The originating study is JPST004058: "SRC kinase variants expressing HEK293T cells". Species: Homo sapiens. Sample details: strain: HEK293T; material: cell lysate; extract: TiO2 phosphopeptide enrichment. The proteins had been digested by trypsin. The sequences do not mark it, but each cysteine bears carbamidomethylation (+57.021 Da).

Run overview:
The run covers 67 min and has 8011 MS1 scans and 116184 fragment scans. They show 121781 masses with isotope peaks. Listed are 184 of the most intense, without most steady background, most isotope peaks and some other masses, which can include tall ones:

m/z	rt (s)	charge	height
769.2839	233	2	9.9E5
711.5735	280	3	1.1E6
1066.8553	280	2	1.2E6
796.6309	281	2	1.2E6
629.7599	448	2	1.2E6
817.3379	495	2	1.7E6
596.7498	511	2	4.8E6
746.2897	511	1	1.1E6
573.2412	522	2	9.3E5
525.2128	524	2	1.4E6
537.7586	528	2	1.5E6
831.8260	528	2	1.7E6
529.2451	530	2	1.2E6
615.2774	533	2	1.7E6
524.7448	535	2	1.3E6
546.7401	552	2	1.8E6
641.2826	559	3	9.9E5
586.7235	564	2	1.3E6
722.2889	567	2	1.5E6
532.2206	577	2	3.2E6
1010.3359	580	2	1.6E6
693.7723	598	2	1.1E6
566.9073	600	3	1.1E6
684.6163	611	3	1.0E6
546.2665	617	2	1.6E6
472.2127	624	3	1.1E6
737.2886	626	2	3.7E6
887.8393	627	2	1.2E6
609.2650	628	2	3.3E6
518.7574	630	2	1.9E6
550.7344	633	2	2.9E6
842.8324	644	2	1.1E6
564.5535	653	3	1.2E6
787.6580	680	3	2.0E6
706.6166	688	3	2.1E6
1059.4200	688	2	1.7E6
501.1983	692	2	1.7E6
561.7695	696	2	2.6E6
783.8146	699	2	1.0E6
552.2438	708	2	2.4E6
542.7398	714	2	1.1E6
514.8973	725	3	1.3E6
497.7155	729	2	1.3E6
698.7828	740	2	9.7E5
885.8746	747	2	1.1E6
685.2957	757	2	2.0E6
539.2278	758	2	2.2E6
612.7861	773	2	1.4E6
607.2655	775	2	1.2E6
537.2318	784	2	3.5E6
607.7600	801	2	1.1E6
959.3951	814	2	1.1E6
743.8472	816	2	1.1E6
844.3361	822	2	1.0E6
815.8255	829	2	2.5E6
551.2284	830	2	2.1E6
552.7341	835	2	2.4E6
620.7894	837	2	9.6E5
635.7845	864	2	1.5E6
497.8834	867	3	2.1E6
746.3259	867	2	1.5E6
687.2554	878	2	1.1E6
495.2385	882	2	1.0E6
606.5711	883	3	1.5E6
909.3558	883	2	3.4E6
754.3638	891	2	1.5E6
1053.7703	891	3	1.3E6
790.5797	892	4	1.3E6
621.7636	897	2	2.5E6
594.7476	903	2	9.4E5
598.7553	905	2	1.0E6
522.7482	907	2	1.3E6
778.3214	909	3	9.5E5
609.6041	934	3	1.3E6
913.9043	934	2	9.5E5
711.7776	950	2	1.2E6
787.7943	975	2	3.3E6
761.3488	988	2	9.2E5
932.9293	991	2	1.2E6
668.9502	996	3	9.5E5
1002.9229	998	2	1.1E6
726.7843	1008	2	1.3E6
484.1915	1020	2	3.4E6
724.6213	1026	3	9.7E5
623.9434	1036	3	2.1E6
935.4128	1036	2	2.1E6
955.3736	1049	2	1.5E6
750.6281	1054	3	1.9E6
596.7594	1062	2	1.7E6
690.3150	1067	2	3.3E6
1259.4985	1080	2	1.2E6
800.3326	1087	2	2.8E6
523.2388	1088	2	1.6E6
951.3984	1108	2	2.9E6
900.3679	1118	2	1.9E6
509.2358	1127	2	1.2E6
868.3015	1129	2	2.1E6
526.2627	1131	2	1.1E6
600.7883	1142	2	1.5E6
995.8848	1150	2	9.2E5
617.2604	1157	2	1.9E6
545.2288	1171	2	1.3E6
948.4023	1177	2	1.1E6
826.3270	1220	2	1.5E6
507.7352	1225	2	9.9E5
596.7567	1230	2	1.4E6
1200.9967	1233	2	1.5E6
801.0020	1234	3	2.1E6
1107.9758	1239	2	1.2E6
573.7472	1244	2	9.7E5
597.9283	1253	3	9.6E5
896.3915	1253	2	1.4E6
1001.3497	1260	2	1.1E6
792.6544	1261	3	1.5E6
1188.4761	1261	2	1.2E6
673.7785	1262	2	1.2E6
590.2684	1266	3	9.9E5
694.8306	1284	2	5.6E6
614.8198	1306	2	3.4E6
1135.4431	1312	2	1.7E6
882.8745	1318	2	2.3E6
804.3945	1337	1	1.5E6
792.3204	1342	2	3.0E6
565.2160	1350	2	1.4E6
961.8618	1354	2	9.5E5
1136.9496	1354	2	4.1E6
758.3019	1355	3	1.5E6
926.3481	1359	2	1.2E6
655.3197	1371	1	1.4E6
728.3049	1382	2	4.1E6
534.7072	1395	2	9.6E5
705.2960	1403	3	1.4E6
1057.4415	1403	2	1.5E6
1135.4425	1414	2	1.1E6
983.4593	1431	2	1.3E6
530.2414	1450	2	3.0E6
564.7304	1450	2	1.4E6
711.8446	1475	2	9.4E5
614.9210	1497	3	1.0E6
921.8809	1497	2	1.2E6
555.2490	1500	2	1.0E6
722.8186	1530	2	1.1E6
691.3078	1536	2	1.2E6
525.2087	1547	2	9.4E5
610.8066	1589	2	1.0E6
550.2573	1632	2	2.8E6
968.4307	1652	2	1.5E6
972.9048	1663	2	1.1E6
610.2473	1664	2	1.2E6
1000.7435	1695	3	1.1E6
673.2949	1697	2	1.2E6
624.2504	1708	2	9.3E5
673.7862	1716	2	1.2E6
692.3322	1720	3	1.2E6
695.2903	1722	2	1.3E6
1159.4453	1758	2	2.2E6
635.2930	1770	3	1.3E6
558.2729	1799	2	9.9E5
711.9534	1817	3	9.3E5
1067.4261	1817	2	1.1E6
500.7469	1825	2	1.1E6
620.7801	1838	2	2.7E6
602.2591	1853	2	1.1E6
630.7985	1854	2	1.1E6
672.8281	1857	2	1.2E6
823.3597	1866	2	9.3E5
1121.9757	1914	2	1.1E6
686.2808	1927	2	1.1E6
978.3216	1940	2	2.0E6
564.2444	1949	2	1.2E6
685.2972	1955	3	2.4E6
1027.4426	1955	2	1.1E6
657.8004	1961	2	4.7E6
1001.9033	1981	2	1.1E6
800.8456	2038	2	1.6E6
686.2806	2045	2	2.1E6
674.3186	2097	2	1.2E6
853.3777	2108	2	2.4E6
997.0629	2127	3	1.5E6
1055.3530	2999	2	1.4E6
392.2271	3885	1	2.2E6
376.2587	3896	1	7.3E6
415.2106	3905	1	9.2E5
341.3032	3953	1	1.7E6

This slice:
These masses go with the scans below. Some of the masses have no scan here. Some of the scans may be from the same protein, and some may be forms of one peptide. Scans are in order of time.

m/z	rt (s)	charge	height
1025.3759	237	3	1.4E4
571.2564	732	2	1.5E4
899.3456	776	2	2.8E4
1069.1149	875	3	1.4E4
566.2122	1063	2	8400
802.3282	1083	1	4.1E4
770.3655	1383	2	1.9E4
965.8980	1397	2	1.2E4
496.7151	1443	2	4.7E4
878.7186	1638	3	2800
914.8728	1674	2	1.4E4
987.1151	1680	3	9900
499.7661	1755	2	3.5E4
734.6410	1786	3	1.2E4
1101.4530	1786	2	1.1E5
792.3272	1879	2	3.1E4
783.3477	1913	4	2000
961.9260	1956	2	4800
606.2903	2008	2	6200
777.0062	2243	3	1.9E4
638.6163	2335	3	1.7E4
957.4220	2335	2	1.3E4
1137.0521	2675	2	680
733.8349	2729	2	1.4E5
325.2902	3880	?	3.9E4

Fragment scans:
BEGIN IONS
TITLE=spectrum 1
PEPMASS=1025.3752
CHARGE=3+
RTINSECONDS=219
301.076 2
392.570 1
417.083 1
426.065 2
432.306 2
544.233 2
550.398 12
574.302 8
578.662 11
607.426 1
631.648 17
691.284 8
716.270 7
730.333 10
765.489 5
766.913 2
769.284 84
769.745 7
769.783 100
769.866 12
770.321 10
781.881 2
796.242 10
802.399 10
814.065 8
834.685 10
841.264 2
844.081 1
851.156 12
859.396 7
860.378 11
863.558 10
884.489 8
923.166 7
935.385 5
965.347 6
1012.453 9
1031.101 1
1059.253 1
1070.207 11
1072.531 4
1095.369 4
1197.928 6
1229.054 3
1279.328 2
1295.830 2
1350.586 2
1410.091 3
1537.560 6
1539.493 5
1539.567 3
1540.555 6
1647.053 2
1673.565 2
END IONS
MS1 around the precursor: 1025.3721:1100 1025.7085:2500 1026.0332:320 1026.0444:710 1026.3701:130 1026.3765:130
Call: unidentified

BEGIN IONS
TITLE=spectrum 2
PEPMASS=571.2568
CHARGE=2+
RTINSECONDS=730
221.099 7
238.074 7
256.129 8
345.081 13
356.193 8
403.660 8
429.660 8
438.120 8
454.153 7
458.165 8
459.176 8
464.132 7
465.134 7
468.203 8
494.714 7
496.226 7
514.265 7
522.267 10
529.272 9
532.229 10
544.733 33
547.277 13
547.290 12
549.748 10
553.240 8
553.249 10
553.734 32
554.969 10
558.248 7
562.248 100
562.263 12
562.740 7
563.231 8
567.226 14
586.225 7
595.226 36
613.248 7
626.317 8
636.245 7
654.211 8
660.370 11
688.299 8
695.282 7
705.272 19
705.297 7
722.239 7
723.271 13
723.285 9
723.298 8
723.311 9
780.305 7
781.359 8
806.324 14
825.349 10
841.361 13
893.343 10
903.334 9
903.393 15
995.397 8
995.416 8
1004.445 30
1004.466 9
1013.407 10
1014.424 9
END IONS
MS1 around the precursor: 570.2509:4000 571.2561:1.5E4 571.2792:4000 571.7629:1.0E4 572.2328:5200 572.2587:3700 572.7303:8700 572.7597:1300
Call: HTY(ph)LQTNGK (confident, 99%)
Ions assigned: 403.660 b6-H2O++ | 454.153 a3 | 458.165 int TY(ph)L | 464.132 b3-H2O | 522.267 p-H3PO4++ | 529.272 y5-H2O | 547.290 y5 | 562.248 p-H2O++ | 562.740 p-NH3++ | 586.225 int TY(ph)LQ | 595.226 b4 | 660.370 y6 | 705.272 b5-H2O | 723.285 b5 | 806.324 b6-H2O | 903.393 y7 | 995.397 b8 | 1004.445 y8

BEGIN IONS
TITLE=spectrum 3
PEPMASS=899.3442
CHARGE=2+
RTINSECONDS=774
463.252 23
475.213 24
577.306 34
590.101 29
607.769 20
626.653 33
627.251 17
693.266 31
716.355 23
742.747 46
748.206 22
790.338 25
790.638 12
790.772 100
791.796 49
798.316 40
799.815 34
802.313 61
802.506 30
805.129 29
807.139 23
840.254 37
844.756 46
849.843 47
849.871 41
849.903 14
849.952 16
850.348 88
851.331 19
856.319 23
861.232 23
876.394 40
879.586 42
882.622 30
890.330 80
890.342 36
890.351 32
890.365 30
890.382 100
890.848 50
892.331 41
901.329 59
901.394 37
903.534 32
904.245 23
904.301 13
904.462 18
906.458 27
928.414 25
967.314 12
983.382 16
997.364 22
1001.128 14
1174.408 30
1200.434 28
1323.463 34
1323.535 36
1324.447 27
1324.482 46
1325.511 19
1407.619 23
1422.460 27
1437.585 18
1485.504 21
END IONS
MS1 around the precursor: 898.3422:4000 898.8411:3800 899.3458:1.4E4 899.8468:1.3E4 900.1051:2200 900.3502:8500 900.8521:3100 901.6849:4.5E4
Call: SDSGKPY(ph)Y(ph)YNSQTK (tentative, 50%) / SDSGKPY(ph)YY(ph)NSQTK (doubtful, 35%)
Too few site-determining ions to place the modification firmly.
Ions assigned (first sequence): 463.252 y4 | 475.213 b5 | 798.316 y12++ | 850.348 p-H3PO4++ | 890.342 p-H2O++ | 983.382 y7 | 1323.463 y9 | 1422.460 b11

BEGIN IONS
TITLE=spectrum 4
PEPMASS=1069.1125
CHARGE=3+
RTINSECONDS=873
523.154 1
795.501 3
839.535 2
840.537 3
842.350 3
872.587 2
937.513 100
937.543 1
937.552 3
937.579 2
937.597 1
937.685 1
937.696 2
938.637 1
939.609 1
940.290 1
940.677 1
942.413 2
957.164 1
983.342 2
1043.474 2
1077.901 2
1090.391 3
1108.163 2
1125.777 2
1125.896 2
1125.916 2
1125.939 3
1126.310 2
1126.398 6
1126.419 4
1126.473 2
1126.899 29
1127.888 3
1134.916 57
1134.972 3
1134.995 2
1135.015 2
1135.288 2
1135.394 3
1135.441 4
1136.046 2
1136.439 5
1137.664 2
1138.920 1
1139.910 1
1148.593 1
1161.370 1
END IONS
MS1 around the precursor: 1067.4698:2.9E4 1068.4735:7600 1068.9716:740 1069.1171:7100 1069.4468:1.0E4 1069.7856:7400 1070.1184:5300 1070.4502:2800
Call: no peptide assigned

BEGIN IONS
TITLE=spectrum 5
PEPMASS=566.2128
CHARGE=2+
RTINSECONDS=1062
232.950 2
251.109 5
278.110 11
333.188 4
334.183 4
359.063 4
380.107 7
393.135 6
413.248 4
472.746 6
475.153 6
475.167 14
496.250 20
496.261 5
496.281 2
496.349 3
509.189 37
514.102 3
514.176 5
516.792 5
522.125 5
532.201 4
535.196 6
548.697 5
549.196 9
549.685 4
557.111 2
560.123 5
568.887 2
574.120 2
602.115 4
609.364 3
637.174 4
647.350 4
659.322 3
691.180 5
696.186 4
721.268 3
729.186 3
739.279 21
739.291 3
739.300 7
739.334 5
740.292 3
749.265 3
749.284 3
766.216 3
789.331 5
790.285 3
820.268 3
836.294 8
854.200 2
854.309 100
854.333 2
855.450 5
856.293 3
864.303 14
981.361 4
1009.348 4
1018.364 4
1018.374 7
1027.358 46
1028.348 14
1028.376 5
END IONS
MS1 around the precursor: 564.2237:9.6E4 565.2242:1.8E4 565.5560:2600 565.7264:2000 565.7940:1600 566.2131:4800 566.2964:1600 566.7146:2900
Call: NYDY(ph)YASR (confident, 98%)
Ions assigned: 278.110 b2 | 333.188 y3 | 359.063 int DY(ph) | 393.135 b3 | 496.250 y4 | 509.189 y7++ | 522.125 int YDY(ph) | 721.268 y5-H2O | 739.279 y5 | 836.294 y6-H2O | 854.309 y6

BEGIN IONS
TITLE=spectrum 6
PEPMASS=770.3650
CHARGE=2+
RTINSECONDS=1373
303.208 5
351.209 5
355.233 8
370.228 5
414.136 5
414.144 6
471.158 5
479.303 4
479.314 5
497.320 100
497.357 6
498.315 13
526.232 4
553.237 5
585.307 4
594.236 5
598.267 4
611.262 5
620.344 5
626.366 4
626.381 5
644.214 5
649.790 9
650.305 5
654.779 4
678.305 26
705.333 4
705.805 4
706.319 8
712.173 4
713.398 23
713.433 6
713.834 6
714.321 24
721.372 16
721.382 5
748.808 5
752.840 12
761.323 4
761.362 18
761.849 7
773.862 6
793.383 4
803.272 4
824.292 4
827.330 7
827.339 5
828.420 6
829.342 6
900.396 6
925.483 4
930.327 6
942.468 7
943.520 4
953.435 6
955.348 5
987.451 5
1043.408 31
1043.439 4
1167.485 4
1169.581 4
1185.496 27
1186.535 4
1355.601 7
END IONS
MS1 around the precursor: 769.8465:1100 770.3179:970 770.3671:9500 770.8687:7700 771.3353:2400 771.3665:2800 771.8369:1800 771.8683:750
Call: IAGLY(ph)NDSEPPRK (confident, 99%)
Ions assigned: 303.208 y2 | 355.233 b4 | 414.144 int GLY(ph) | 497.320 y4 | 598.267 b5 | 626.366 y5 | 649.790 y10++ | 678.305 y11++ | 713.398 y6 | 713.834 y12++ | 721.372 p-H3PO4++ | 761.362 p-H2O++ | 761.849 p-NH3++ | 827.330 b7 | 828.420 y7 | 942.468 y8 | 1043.408 b9 | 1167.485 y9-H2O | 1185.496 y9 | 1355.601 y11

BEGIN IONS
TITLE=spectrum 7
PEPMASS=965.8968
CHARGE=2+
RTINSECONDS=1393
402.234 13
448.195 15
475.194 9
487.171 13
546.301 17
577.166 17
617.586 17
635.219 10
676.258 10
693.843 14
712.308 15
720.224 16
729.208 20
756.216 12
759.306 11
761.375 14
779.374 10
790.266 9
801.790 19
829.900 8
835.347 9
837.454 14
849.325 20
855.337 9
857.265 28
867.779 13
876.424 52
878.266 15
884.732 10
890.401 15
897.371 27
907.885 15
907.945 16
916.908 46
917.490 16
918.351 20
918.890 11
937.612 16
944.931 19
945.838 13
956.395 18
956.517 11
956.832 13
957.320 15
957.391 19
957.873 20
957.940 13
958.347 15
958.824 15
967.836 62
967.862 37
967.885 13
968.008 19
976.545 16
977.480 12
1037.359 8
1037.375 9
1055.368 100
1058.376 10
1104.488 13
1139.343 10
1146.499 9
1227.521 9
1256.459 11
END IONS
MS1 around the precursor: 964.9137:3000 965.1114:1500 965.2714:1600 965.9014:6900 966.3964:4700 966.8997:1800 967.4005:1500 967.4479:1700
Call: HCSTY(ph)QPTPPLS(ph)PASK (fairly confident, 85%) / HCS(ph)TYQPTPPLS(ph)PASK (doubtful, 10%) / HCST(ph)YQPTPPLS(ph)PASK (doubtful, 5%)
Too few site-determining ions to place the modification firmly.
Ions assigned (first sequence): 402.234 y4 | 475.194 int PPLS(ph) | 729.208 b5 | 779.374 y7 | 849.325 b14++ | 857.265 b6 | 876.424 y8 | 897.371 y15++ | 916.908 p-H3PO4++ | 957.391 p-NH3++ | 976.545 y10-H3PO4 | 977.480 y9 | 1037.359 b8-H2O | 1055.368 b8

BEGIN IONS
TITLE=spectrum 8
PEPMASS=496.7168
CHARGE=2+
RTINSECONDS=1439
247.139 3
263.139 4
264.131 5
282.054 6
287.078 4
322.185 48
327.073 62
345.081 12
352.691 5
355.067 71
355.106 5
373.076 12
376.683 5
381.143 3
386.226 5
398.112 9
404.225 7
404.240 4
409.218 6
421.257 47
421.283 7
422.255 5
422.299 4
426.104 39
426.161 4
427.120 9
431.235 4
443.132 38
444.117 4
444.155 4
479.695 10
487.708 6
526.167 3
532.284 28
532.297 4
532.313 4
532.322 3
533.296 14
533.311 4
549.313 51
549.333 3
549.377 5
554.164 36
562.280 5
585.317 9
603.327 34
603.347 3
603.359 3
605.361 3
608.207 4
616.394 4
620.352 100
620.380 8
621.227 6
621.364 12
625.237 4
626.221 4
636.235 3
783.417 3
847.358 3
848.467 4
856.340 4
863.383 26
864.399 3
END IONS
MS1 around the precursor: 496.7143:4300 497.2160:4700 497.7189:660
Call: EY(ph)AQVFR (confident, 99%)
Ions assigned: 322.185 y2 | 345.081 a2 | 355.067 b2-H2O | 373.076 b2 | 404.225 y3-NH3 | 421.257 y3 | 426.104 b3-H2O | 443.132 int Y(ph)AQ | 444.117 b3 | 487.708 p-H2O++ | 532.284 y4-NH3 | 549.313 y4 | 554.164 b4-H2O | 603.327 y5-NH3 | 620.352 y5 | 863.383 y6

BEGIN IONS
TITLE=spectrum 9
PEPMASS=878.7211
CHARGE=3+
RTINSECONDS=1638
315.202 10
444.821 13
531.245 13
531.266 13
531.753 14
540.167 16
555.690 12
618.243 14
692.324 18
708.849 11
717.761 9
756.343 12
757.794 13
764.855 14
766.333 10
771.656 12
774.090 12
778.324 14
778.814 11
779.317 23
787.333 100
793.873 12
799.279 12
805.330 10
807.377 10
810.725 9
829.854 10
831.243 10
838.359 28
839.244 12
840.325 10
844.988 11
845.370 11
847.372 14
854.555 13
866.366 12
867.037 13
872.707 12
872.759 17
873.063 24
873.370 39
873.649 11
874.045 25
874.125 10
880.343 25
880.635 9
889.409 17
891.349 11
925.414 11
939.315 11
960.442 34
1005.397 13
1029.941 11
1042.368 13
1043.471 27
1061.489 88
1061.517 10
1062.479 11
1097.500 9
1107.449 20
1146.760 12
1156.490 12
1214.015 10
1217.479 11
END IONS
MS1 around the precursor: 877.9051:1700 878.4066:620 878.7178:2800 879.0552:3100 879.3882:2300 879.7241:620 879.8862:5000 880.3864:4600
Call: LPNSDFSQATPNQQTY(ph)ANSEVDK (tentative, 50%) / LPNSDFSQATPNQQTYANS(ph)EVDK (doubtful, 5%)
Too few site-determining ions to place the modification firmly.
Ions assigned (first sequence): 778.324 y13-H2O++ | 778.814 y13-NH3++ | 787.333 y13++ | 872.707 p-H2O+++ | 873.370 y15++ | 889.409 b8 | 960.442 b9 | 1005.397 y8 | 1043.471 b10-H2O | 1061.489 b10 | 1217.479 y10-NH3

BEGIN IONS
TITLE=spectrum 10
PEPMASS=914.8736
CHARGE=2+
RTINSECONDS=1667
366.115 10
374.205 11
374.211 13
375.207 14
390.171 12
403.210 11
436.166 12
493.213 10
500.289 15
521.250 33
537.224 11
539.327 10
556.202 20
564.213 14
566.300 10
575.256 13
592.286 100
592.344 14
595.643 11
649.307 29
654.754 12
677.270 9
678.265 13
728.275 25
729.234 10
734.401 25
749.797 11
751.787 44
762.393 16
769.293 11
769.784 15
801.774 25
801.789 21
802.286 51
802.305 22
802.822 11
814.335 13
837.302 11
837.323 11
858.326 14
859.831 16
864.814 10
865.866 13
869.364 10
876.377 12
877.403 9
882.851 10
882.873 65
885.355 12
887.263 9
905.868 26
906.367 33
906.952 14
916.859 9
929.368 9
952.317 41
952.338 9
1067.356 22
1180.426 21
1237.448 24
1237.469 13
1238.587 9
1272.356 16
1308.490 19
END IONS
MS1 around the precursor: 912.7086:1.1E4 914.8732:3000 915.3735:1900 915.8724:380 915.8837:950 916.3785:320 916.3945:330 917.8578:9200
Call: LLM(ox)M(ox)AGIDDCY(ph)TSAR (confident, 98%)
Ions assigned: 366.115 int M(ox)M(ox)A | 374.211 b3 | 521.250 b4 | 592.286 b5 | 649.307 b6 | 654.754 y11++ | 677.270 y5 | 728.275 y12++ | 734.401 a7 | 762.393 b7 | 801.789 y13++ | 837.302 y6 | 858.326 y14++ | 877.403 b8 | 882.873 p-CH4SO++ | 905.868 p-H2O++ | 906.367 p-NH3++ | 952.317 y7 | 1067.356 y8 | 1180.426 y9 | 1237.448 y10 | 1308.490 y11

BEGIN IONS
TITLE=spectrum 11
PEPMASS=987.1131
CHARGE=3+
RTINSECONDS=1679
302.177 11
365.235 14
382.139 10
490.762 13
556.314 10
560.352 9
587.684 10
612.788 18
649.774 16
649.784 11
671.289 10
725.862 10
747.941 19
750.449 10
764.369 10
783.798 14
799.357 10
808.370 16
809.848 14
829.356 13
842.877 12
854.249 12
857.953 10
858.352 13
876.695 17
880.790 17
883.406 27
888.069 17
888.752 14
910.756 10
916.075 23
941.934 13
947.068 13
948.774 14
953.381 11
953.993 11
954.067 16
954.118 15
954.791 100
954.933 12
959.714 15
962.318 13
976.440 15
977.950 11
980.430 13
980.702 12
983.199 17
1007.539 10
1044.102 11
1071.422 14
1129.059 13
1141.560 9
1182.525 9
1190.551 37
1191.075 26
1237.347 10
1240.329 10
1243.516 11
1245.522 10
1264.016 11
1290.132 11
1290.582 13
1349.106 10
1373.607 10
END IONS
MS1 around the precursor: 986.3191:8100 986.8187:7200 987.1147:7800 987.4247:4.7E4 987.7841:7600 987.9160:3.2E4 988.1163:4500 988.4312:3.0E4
Call: TLS(ph)PTPASATAPTSQGIPTSDEEST(ph)PKK (doubtful, 20%) / TLS(ph)PTPASATAPTSQGIPTSDEES(ph)TPKK (doubtful, 15%) / TLS(ph)PTPASATAPTSQGIPTS(ph)DEESTPKK (doubtful, 5%) / T(ph)LSPTPASATAPTSQGIPTSDEEST(ph)PKK (doubtful, 5%)
Too few site-determining ions to place the modification firmly.
Ions assigned (first sequence): 382.139 b3 | 649.784 y11++ | 1141.560 y23-H3PO4++ | 1190.551 y23++

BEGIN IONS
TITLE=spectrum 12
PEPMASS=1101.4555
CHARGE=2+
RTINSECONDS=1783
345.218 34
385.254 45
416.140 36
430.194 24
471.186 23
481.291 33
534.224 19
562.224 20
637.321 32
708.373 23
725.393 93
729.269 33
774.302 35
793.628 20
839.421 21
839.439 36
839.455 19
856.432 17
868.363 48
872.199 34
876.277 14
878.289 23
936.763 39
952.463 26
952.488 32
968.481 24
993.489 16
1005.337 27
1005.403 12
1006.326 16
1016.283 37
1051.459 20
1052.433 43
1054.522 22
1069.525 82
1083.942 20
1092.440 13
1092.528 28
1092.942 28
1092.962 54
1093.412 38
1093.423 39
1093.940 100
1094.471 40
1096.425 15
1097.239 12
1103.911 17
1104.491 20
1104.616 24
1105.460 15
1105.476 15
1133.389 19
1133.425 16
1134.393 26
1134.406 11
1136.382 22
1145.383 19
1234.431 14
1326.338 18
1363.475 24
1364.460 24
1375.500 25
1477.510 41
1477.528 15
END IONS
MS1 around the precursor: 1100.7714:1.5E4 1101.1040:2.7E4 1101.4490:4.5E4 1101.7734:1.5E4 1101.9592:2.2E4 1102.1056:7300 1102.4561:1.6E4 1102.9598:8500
Call: VTDDMY(ph)AEQTENPENPLR (fairly confident, 90%)
Ions assigned: 385.254 y3 | 430.194 int AEQT | 481.291 y4-H2O | 534.224 a5 | 562.224 b5 | 708.373 y6-NH3 | 725.393 y6 | 839.439 y7 | 876.277 b7 | 968.481 y8 | 1005.337 b8 | 1069.525 y9 | 1092.440 p-H2O++ | 1092.942 p-NH3++ | 1133.389 b9 | 1134.393 b9 iso1 | 1234.431 b10 | 1363.475 b11 | 1477.528 b12

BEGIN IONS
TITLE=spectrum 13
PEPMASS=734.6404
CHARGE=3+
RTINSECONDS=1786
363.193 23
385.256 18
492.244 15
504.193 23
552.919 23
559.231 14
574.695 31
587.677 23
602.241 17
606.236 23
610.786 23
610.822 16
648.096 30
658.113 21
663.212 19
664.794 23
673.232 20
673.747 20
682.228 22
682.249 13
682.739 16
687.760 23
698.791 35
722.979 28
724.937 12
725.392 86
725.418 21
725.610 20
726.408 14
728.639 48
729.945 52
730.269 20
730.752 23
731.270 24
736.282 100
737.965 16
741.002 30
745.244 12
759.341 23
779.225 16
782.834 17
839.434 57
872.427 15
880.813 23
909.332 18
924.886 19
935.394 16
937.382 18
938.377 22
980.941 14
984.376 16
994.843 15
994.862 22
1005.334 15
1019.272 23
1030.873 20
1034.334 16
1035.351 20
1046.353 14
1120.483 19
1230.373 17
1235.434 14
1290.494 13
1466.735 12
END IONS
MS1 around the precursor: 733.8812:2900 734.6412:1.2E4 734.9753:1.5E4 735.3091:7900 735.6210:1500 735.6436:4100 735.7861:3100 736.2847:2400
Same neutral mass as scan 12, at another charge and at about the same time. The peaks in common include that scan's b8, y3, y6 and y7.
Call: VTDDMY(ph)AEQTENPENPLR (tentative, 55%) / VTDDMYAEQT(ph)ENPENPLR (doubtful, 5%)
Too few site-determining ions to place the modification firmly.
Ions assigned (first sequence): 385.256 y3 | 725.392 y6 | 728.639 p-H2O+++ | 839.434 y7 | 1005.334 b8

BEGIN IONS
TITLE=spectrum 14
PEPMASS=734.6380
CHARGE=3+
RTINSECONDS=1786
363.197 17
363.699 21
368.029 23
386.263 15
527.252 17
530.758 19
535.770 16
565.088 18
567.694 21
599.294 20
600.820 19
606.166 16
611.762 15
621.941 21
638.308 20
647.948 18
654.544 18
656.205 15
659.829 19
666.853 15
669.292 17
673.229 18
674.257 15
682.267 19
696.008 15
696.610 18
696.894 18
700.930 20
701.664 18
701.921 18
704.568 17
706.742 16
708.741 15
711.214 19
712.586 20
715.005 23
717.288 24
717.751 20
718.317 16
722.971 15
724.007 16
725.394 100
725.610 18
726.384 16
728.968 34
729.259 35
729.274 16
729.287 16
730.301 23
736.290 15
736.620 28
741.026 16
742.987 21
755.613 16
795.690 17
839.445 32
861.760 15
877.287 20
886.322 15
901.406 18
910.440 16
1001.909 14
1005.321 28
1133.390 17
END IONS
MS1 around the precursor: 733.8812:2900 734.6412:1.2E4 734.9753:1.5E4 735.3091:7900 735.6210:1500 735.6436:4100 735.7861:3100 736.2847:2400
Same neutral mass as scan 12, in a different charge state and at about the same time. The peaks in common include scan 12's b8, b9, y6 and y7.
Call: VTDDMY(ph)AEQTENPENPLR (tentative, 55%)
Ions assigned: 363.197 y6++ | 599.294 y10++ | 725.394 y6 | 728.968 p-NH3+++ | 839.445 y7 | 1005.321 b8 | 1133.390 b9

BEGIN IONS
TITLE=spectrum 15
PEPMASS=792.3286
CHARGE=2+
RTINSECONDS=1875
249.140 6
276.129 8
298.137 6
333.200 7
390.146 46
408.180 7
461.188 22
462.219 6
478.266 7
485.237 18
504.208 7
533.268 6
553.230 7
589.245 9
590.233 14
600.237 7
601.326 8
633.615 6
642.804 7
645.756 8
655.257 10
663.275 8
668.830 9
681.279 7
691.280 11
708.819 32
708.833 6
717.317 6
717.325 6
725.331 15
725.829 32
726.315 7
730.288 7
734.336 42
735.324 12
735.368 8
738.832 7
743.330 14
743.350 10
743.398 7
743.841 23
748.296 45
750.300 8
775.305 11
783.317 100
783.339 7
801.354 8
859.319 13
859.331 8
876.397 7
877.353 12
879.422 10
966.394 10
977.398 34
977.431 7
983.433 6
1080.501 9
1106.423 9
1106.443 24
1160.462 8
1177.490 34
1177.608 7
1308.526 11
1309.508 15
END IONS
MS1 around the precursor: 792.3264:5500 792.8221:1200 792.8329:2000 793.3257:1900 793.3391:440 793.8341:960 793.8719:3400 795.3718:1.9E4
Call: QFMAETQFTS(ph)GEK (fairly confident, 85%) / QFMAETQFT(ph)SGEK (doubtful, 10%)
Too few site-determining ions to place the modification firmly.
Ions assigned (first sequence): 390.146 b3-NH3 | 461.188 b4-NH3 | 589.245 y10++ | 590.233 b5-NH3 | 645.756 y11-H2O++ | 691.280 b6-NH3 | 730.288 y6-H2O | 748.296 y6 | 783.317 p-H2O++ | 859.319 y7-NH3 | 879.422 y8-H3PO4 | 977.398 y8 | 983.433 b8 | 1106.443 y9 | 1160.462 y10-NH3 | 1177.490 y10 | 1308.526 y11

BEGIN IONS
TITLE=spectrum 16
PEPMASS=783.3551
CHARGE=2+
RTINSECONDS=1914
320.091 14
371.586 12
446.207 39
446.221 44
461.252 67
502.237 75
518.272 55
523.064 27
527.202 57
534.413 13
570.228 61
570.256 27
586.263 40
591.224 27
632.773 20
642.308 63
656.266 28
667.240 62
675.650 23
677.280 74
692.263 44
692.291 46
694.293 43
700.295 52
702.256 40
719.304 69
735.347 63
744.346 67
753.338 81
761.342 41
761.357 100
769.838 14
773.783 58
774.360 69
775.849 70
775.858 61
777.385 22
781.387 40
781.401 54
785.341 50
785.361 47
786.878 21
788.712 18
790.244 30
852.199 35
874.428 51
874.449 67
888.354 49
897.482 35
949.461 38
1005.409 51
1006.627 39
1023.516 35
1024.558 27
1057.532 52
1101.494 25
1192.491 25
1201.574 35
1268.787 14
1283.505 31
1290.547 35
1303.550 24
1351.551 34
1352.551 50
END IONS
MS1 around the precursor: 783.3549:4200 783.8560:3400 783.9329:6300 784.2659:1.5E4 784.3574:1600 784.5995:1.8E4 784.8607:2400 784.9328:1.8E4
Call: ITSY(ph)FLNEGSQAR (leaning, 75%) / ITS(ph)YFLNEGSQAR (doubtful, 20%)
Too few site-determining ions to place the modification firmly.
Ions assigned (first sequence): 461.252 y4 | 518.272 y5 | 632.773 y10++ | 692.263 b5 | 761.357 y7 | 774.360 p-H2O++ | 874.428 y8 | 1192.491 b10 | 1303.550 b11-NH3 | 1351.551 y11 | 1352.551 y11 iso1

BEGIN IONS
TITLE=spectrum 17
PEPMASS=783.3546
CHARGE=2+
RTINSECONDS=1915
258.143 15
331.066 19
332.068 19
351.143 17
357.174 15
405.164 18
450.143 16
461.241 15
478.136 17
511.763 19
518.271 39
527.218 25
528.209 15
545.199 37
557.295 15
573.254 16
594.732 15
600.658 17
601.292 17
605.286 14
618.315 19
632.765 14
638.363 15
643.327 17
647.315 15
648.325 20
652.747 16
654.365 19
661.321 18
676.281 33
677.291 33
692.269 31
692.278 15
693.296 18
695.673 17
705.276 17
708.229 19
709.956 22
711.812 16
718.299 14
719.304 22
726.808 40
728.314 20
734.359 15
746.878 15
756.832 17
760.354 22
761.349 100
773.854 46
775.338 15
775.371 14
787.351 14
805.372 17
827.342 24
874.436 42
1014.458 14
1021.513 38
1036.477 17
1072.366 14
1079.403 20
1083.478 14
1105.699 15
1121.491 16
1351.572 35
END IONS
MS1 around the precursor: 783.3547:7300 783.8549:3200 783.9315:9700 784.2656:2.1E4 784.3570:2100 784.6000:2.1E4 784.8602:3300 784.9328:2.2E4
Call: ITSY(ph)FLNEGSQAR (confident, 99%)
Ions assigned: 357.174 int LNE | 461.241 y4 | 478.136 int SY(ph)F | 518.271 y5 | 545.199 b4 | 632.765 y10++ | 647.315 y6 | 676.281 y11++ | 692.269 b5 | 718.299 y12-NH3++ | 726.808 y12++ | 734.359 p-H3PO4++ | 761.349 y7 | 787.351 b6-H2O | 874.436 y8 | 1021.513 y9 | 1351.572 y11

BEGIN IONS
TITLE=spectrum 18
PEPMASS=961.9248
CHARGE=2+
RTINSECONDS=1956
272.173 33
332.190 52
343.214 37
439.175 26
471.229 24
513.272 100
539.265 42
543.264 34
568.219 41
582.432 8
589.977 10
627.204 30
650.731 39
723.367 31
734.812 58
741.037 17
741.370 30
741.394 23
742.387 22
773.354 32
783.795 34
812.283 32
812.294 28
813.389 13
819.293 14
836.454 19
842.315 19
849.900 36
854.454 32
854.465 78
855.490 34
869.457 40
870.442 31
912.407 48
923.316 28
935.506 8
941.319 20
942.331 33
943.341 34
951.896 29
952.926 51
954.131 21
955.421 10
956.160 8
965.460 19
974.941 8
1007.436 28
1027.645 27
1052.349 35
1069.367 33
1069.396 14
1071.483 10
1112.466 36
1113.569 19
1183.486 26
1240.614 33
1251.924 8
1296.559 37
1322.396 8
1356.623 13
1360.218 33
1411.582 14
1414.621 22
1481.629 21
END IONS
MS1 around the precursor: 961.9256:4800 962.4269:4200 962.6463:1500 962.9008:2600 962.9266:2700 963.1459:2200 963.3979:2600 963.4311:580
Call: AIEQADLLQEEDES(ph)PR (confident, 99%)
Ions assigned: 272.173 y2 | 439.175 y3 | 513.272 b5 | 568.219 y4 | 723.367 b7-H2O | 741.370 b7 | 812.283 y6 | 836.454 b8-H2O | 854.465 b8 | 923.316 y7-H2O | 941.319 y7 | 952.926 p-H2O++ | 1052.349 y8-NH3 | 1069.396 y8 | 1240.614 b11 | 1481.629 y12

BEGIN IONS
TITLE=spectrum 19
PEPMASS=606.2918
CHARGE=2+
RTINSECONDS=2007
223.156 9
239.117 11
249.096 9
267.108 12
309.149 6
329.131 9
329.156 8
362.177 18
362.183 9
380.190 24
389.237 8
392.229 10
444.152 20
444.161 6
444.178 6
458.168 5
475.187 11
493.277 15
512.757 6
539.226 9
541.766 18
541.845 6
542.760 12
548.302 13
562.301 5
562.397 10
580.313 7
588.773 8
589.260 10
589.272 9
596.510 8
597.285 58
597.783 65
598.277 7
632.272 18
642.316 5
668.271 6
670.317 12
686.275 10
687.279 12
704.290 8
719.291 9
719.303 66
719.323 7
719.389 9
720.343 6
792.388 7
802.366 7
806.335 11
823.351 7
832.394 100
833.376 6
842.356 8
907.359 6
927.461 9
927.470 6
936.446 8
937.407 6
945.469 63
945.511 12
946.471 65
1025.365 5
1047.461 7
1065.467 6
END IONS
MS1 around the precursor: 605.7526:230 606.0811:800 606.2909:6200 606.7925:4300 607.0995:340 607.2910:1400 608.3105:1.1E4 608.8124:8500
Call: EHLLSY(ph)LEK (confident, 99%)
Ions assigned: 239.117 a2 | 249.096 b2-H2O | 267.108 b2 | 362.183 b3-H2O | 380.190 b3 | 389.237 y3 | 444.152 int LSY(ph) | 493.277 b4 | 541.766 y8++ | 562.301 b5-H2O | 580.313 b5 | 597.285 p-H2O++ | 597.783 p-NH3++ | 632.272 y4 | 719.303 y5 | 823.351 b6 | 832.394 y6 | 927.461 y7-H2O | 945.469 y7 | 946.471 y7 iso1 | 1047.461 b8-H2O | 1065.467 b8

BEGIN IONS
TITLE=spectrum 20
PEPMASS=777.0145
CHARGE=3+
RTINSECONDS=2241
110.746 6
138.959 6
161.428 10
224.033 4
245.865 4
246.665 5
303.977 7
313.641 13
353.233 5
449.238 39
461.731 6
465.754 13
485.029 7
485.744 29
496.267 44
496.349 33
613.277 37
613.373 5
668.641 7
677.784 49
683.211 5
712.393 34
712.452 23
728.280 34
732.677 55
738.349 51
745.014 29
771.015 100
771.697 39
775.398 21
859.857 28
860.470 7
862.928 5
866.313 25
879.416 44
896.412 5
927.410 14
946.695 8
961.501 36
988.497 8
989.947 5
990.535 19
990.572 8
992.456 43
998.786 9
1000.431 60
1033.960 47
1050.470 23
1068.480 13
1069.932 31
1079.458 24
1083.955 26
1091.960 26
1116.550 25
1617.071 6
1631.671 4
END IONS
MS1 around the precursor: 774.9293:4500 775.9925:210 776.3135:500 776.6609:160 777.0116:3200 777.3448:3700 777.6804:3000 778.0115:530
Call: ETVFTKS(ph)PY(ph)QEFTDHLVK (tentative, 60%) / ETVFT(ph)KSPY(ph)QEFTDHLVK (doubtful, 10%) / ETVFT(ph)KS(ph)PYQEFTDHLVK (doubtful, 5%)
Too few site-determining ions to place the modification firmly.
Ions assigned (first sequence): 449.238 int TVFT | 485.744 y8-H2O++ | 712.393 y6 | 771.015 p-H2O+++ | 775.398 b7-H3PO4 | 859.857 b13++ | 988.497 y8 | 1000.431 y15++ | 1091.960 b17++ | 1116.550 y9

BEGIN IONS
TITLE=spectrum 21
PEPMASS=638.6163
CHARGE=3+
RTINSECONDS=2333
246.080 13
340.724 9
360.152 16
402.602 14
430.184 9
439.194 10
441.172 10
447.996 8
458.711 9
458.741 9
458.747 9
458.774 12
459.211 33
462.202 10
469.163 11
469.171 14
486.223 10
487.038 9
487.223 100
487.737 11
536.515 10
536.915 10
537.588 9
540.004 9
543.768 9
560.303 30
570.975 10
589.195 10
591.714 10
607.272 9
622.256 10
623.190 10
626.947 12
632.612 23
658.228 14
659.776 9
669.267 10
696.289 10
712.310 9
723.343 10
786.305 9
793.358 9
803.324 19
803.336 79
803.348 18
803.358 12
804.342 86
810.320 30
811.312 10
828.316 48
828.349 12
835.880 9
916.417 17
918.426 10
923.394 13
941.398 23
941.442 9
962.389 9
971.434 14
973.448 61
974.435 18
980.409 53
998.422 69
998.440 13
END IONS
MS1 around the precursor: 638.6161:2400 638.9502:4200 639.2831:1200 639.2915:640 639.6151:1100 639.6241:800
Call: EDSHPFDLGLY(ph)NEAVK (fairly confident, 90%)
Ions assigned: 441.172 a4 | 458.711 y7++ | 462.202 b8-H2O++ | 469.171 b4 | 487.223 y8++ | 543.768 y9++ | 560.303 y5 | 632.612 p-H2O+++ | 723.343 y12++ | 786.305 y6-NH3 | 803.336 y6 | 828.316 b7 | 916.417 y7 | 923.394 b8-H2O | 941.398 b8 | 973.448 y8 | 980.409 b9-H2O | 998.422 b9

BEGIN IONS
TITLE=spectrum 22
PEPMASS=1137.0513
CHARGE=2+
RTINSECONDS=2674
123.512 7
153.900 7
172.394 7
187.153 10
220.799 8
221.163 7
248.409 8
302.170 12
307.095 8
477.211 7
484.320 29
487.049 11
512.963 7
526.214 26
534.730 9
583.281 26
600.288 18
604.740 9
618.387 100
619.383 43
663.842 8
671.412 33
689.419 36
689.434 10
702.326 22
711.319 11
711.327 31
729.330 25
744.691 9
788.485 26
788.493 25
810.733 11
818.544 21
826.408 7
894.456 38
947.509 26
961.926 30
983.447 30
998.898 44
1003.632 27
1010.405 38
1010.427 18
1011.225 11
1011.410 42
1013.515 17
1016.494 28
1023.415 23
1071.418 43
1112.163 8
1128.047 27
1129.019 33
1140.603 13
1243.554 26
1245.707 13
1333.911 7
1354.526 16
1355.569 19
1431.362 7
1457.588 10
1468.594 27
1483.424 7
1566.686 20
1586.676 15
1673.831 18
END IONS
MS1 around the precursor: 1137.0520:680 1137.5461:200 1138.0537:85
Call: ELEDLEGY(ph)QNTIVAGSLITK (fairly confident, 85%)
Ions assigned: 600.288 b5 | 618.387 y6 | 671.412 y7-H2O | 689.419 y7 | 711.319 b6-H2O | 729.330 b6 | 788.485 y8 | 1128.047 p-H2O++ | 1354.526 b11-H2O | 1468.594 b12-NH3 | 1566.686 b13-H2O | 1673.831 y15

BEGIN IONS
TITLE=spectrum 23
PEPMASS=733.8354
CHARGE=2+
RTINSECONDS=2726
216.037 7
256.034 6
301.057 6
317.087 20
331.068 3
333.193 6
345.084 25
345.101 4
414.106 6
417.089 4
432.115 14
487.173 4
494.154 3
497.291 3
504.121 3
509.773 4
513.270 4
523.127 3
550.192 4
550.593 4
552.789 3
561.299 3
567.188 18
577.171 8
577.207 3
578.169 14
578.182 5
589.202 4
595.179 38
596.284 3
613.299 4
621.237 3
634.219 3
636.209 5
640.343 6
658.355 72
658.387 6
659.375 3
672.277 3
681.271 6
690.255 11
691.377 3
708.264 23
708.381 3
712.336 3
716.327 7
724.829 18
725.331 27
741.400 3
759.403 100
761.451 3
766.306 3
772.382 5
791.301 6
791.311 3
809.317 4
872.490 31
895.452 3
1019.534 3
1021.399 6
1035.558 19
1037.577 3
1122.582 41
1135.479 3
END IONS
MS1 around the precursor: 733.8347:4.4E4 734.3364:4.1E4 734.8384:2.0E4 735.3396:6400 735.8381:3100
Call: TY(ph)SYLTPDLWK (confident, 99%)
Ions assigned: 317.087 a2 | 331.068 int Y(ph)S | 333.193 y2 | 345.084 b2 | 414.106 b3-H2O | 432.115 b3 | 509.773 y8-NH3++ | 552.789 y9-H2O++ | 561.299 y4 | 567.188 a4 | 577.171 b4-H2O | 595.179 b4 | 640.343 y5-H2O | 658.355 y5 | 690.255 b5-H2O | 708.264 b5 | 724.829 p-H2O++ | 725.331 p-NH3++ | 741.400 y6-H2O | 759.403 y6 | 791.301 b6-H2O | 809.317 b6 | 872.490 y7 | 1021.399 b8 | 1035.558 y8 | 1122.582 y9

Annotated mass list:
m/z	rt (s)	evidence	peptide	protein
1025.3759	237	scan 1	unknown	-
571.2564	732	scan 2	HTY(ph)LQTNGK	SENP6
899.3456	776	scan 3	SDSGKPY(ph)Y(ph)YNSQTK (site uncertain)	PRPF40A
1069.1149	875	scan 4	unknown	-
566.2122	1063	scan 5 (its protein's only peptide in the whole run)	NYDY(ph)YASR	BPNT1 (rests on one peptide)
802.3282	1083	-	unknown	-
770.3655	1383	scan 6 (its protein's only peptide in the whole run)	IAGLY(ph)NDSEPPRK	SGF29 (rests on one peptide)
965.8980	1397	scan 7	HCSTY(ph)QPTPPLS(ph)PASK (site uncertain)	SENP6
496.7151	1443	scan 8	EY(ph)AQVFR	CTNNA1 (or a close relative)
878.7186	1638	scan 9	LPNSDFSQATPNQQTY(ph)ANSEVDK (uncertain)	KMT2C, if the peptide is right
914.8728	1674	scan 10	LLM(ox)M(ox)AGIDDCY(ph)TSAR	RPS2
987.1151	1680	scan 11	TLS(ph)PTPASATAPTSQGIPTSDEEST(ph)PKK (only a guess)	INCENP, if the peptide is right
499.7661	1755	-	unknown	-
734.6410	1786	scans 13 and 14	VTDDMY(ph)AEQTENPENPLR (uncertain)	QRICH1, if the peptide is right
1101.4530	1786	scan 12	VTDDMY(ph)AEQTENPENPLR	QRICH1
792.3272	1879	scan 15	QFMAETQFTS(ph)GEK (site uncertain)	CAPRIN1
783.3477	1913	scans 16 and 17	ITSY(ph)FLNEGSQAR	RNASEH2A
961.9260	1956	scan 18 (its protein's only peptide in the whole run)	AIEQADLLQEEDES(ph)PR	AP1S1 (rests on one peptide)
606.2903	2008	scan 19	EHLLSY(ph)LEK	TMOD3
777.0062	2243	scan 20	ETVFTKS(ph)PY(ph)QEFTDHLVK (uncertain)	RPS2, if the peptide is right
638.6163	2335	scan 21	EDSHPFDLGLY(ph)NEAVK	RPA3
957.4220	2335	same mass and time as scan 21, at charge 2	EDSHPFDLGLY(ph)NEAVK	RPA3
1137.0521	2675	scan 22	ELEDLEGY(ph)QNTIVAGSLITK	PRPF40A
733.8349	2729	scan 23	TY(ph)SYLTPDLWK	RPS2
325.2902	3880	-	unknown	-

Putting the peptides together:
- Scans 2 and 7: 2 peptides of Sentrin-specific protease 6 (SENP6, Q9GZR1). These scans cover residues 210-225 and 296-304 of its 1112 residues.
- Scans 3 and 22: 2 peptides of Pre-mRNA-processing factor 40 homolog A (PRPF40A, O75400). These scans cover residues 192-205 and 214-233 of its 957 residues.
- Scans 10 and 23: 2 peptides of Small ribosomal subunit protein uS5 (RPS2, P15880). These scans cover residues 213-227 and 247-257 of its 293 residues. Scan 20 may belong here too.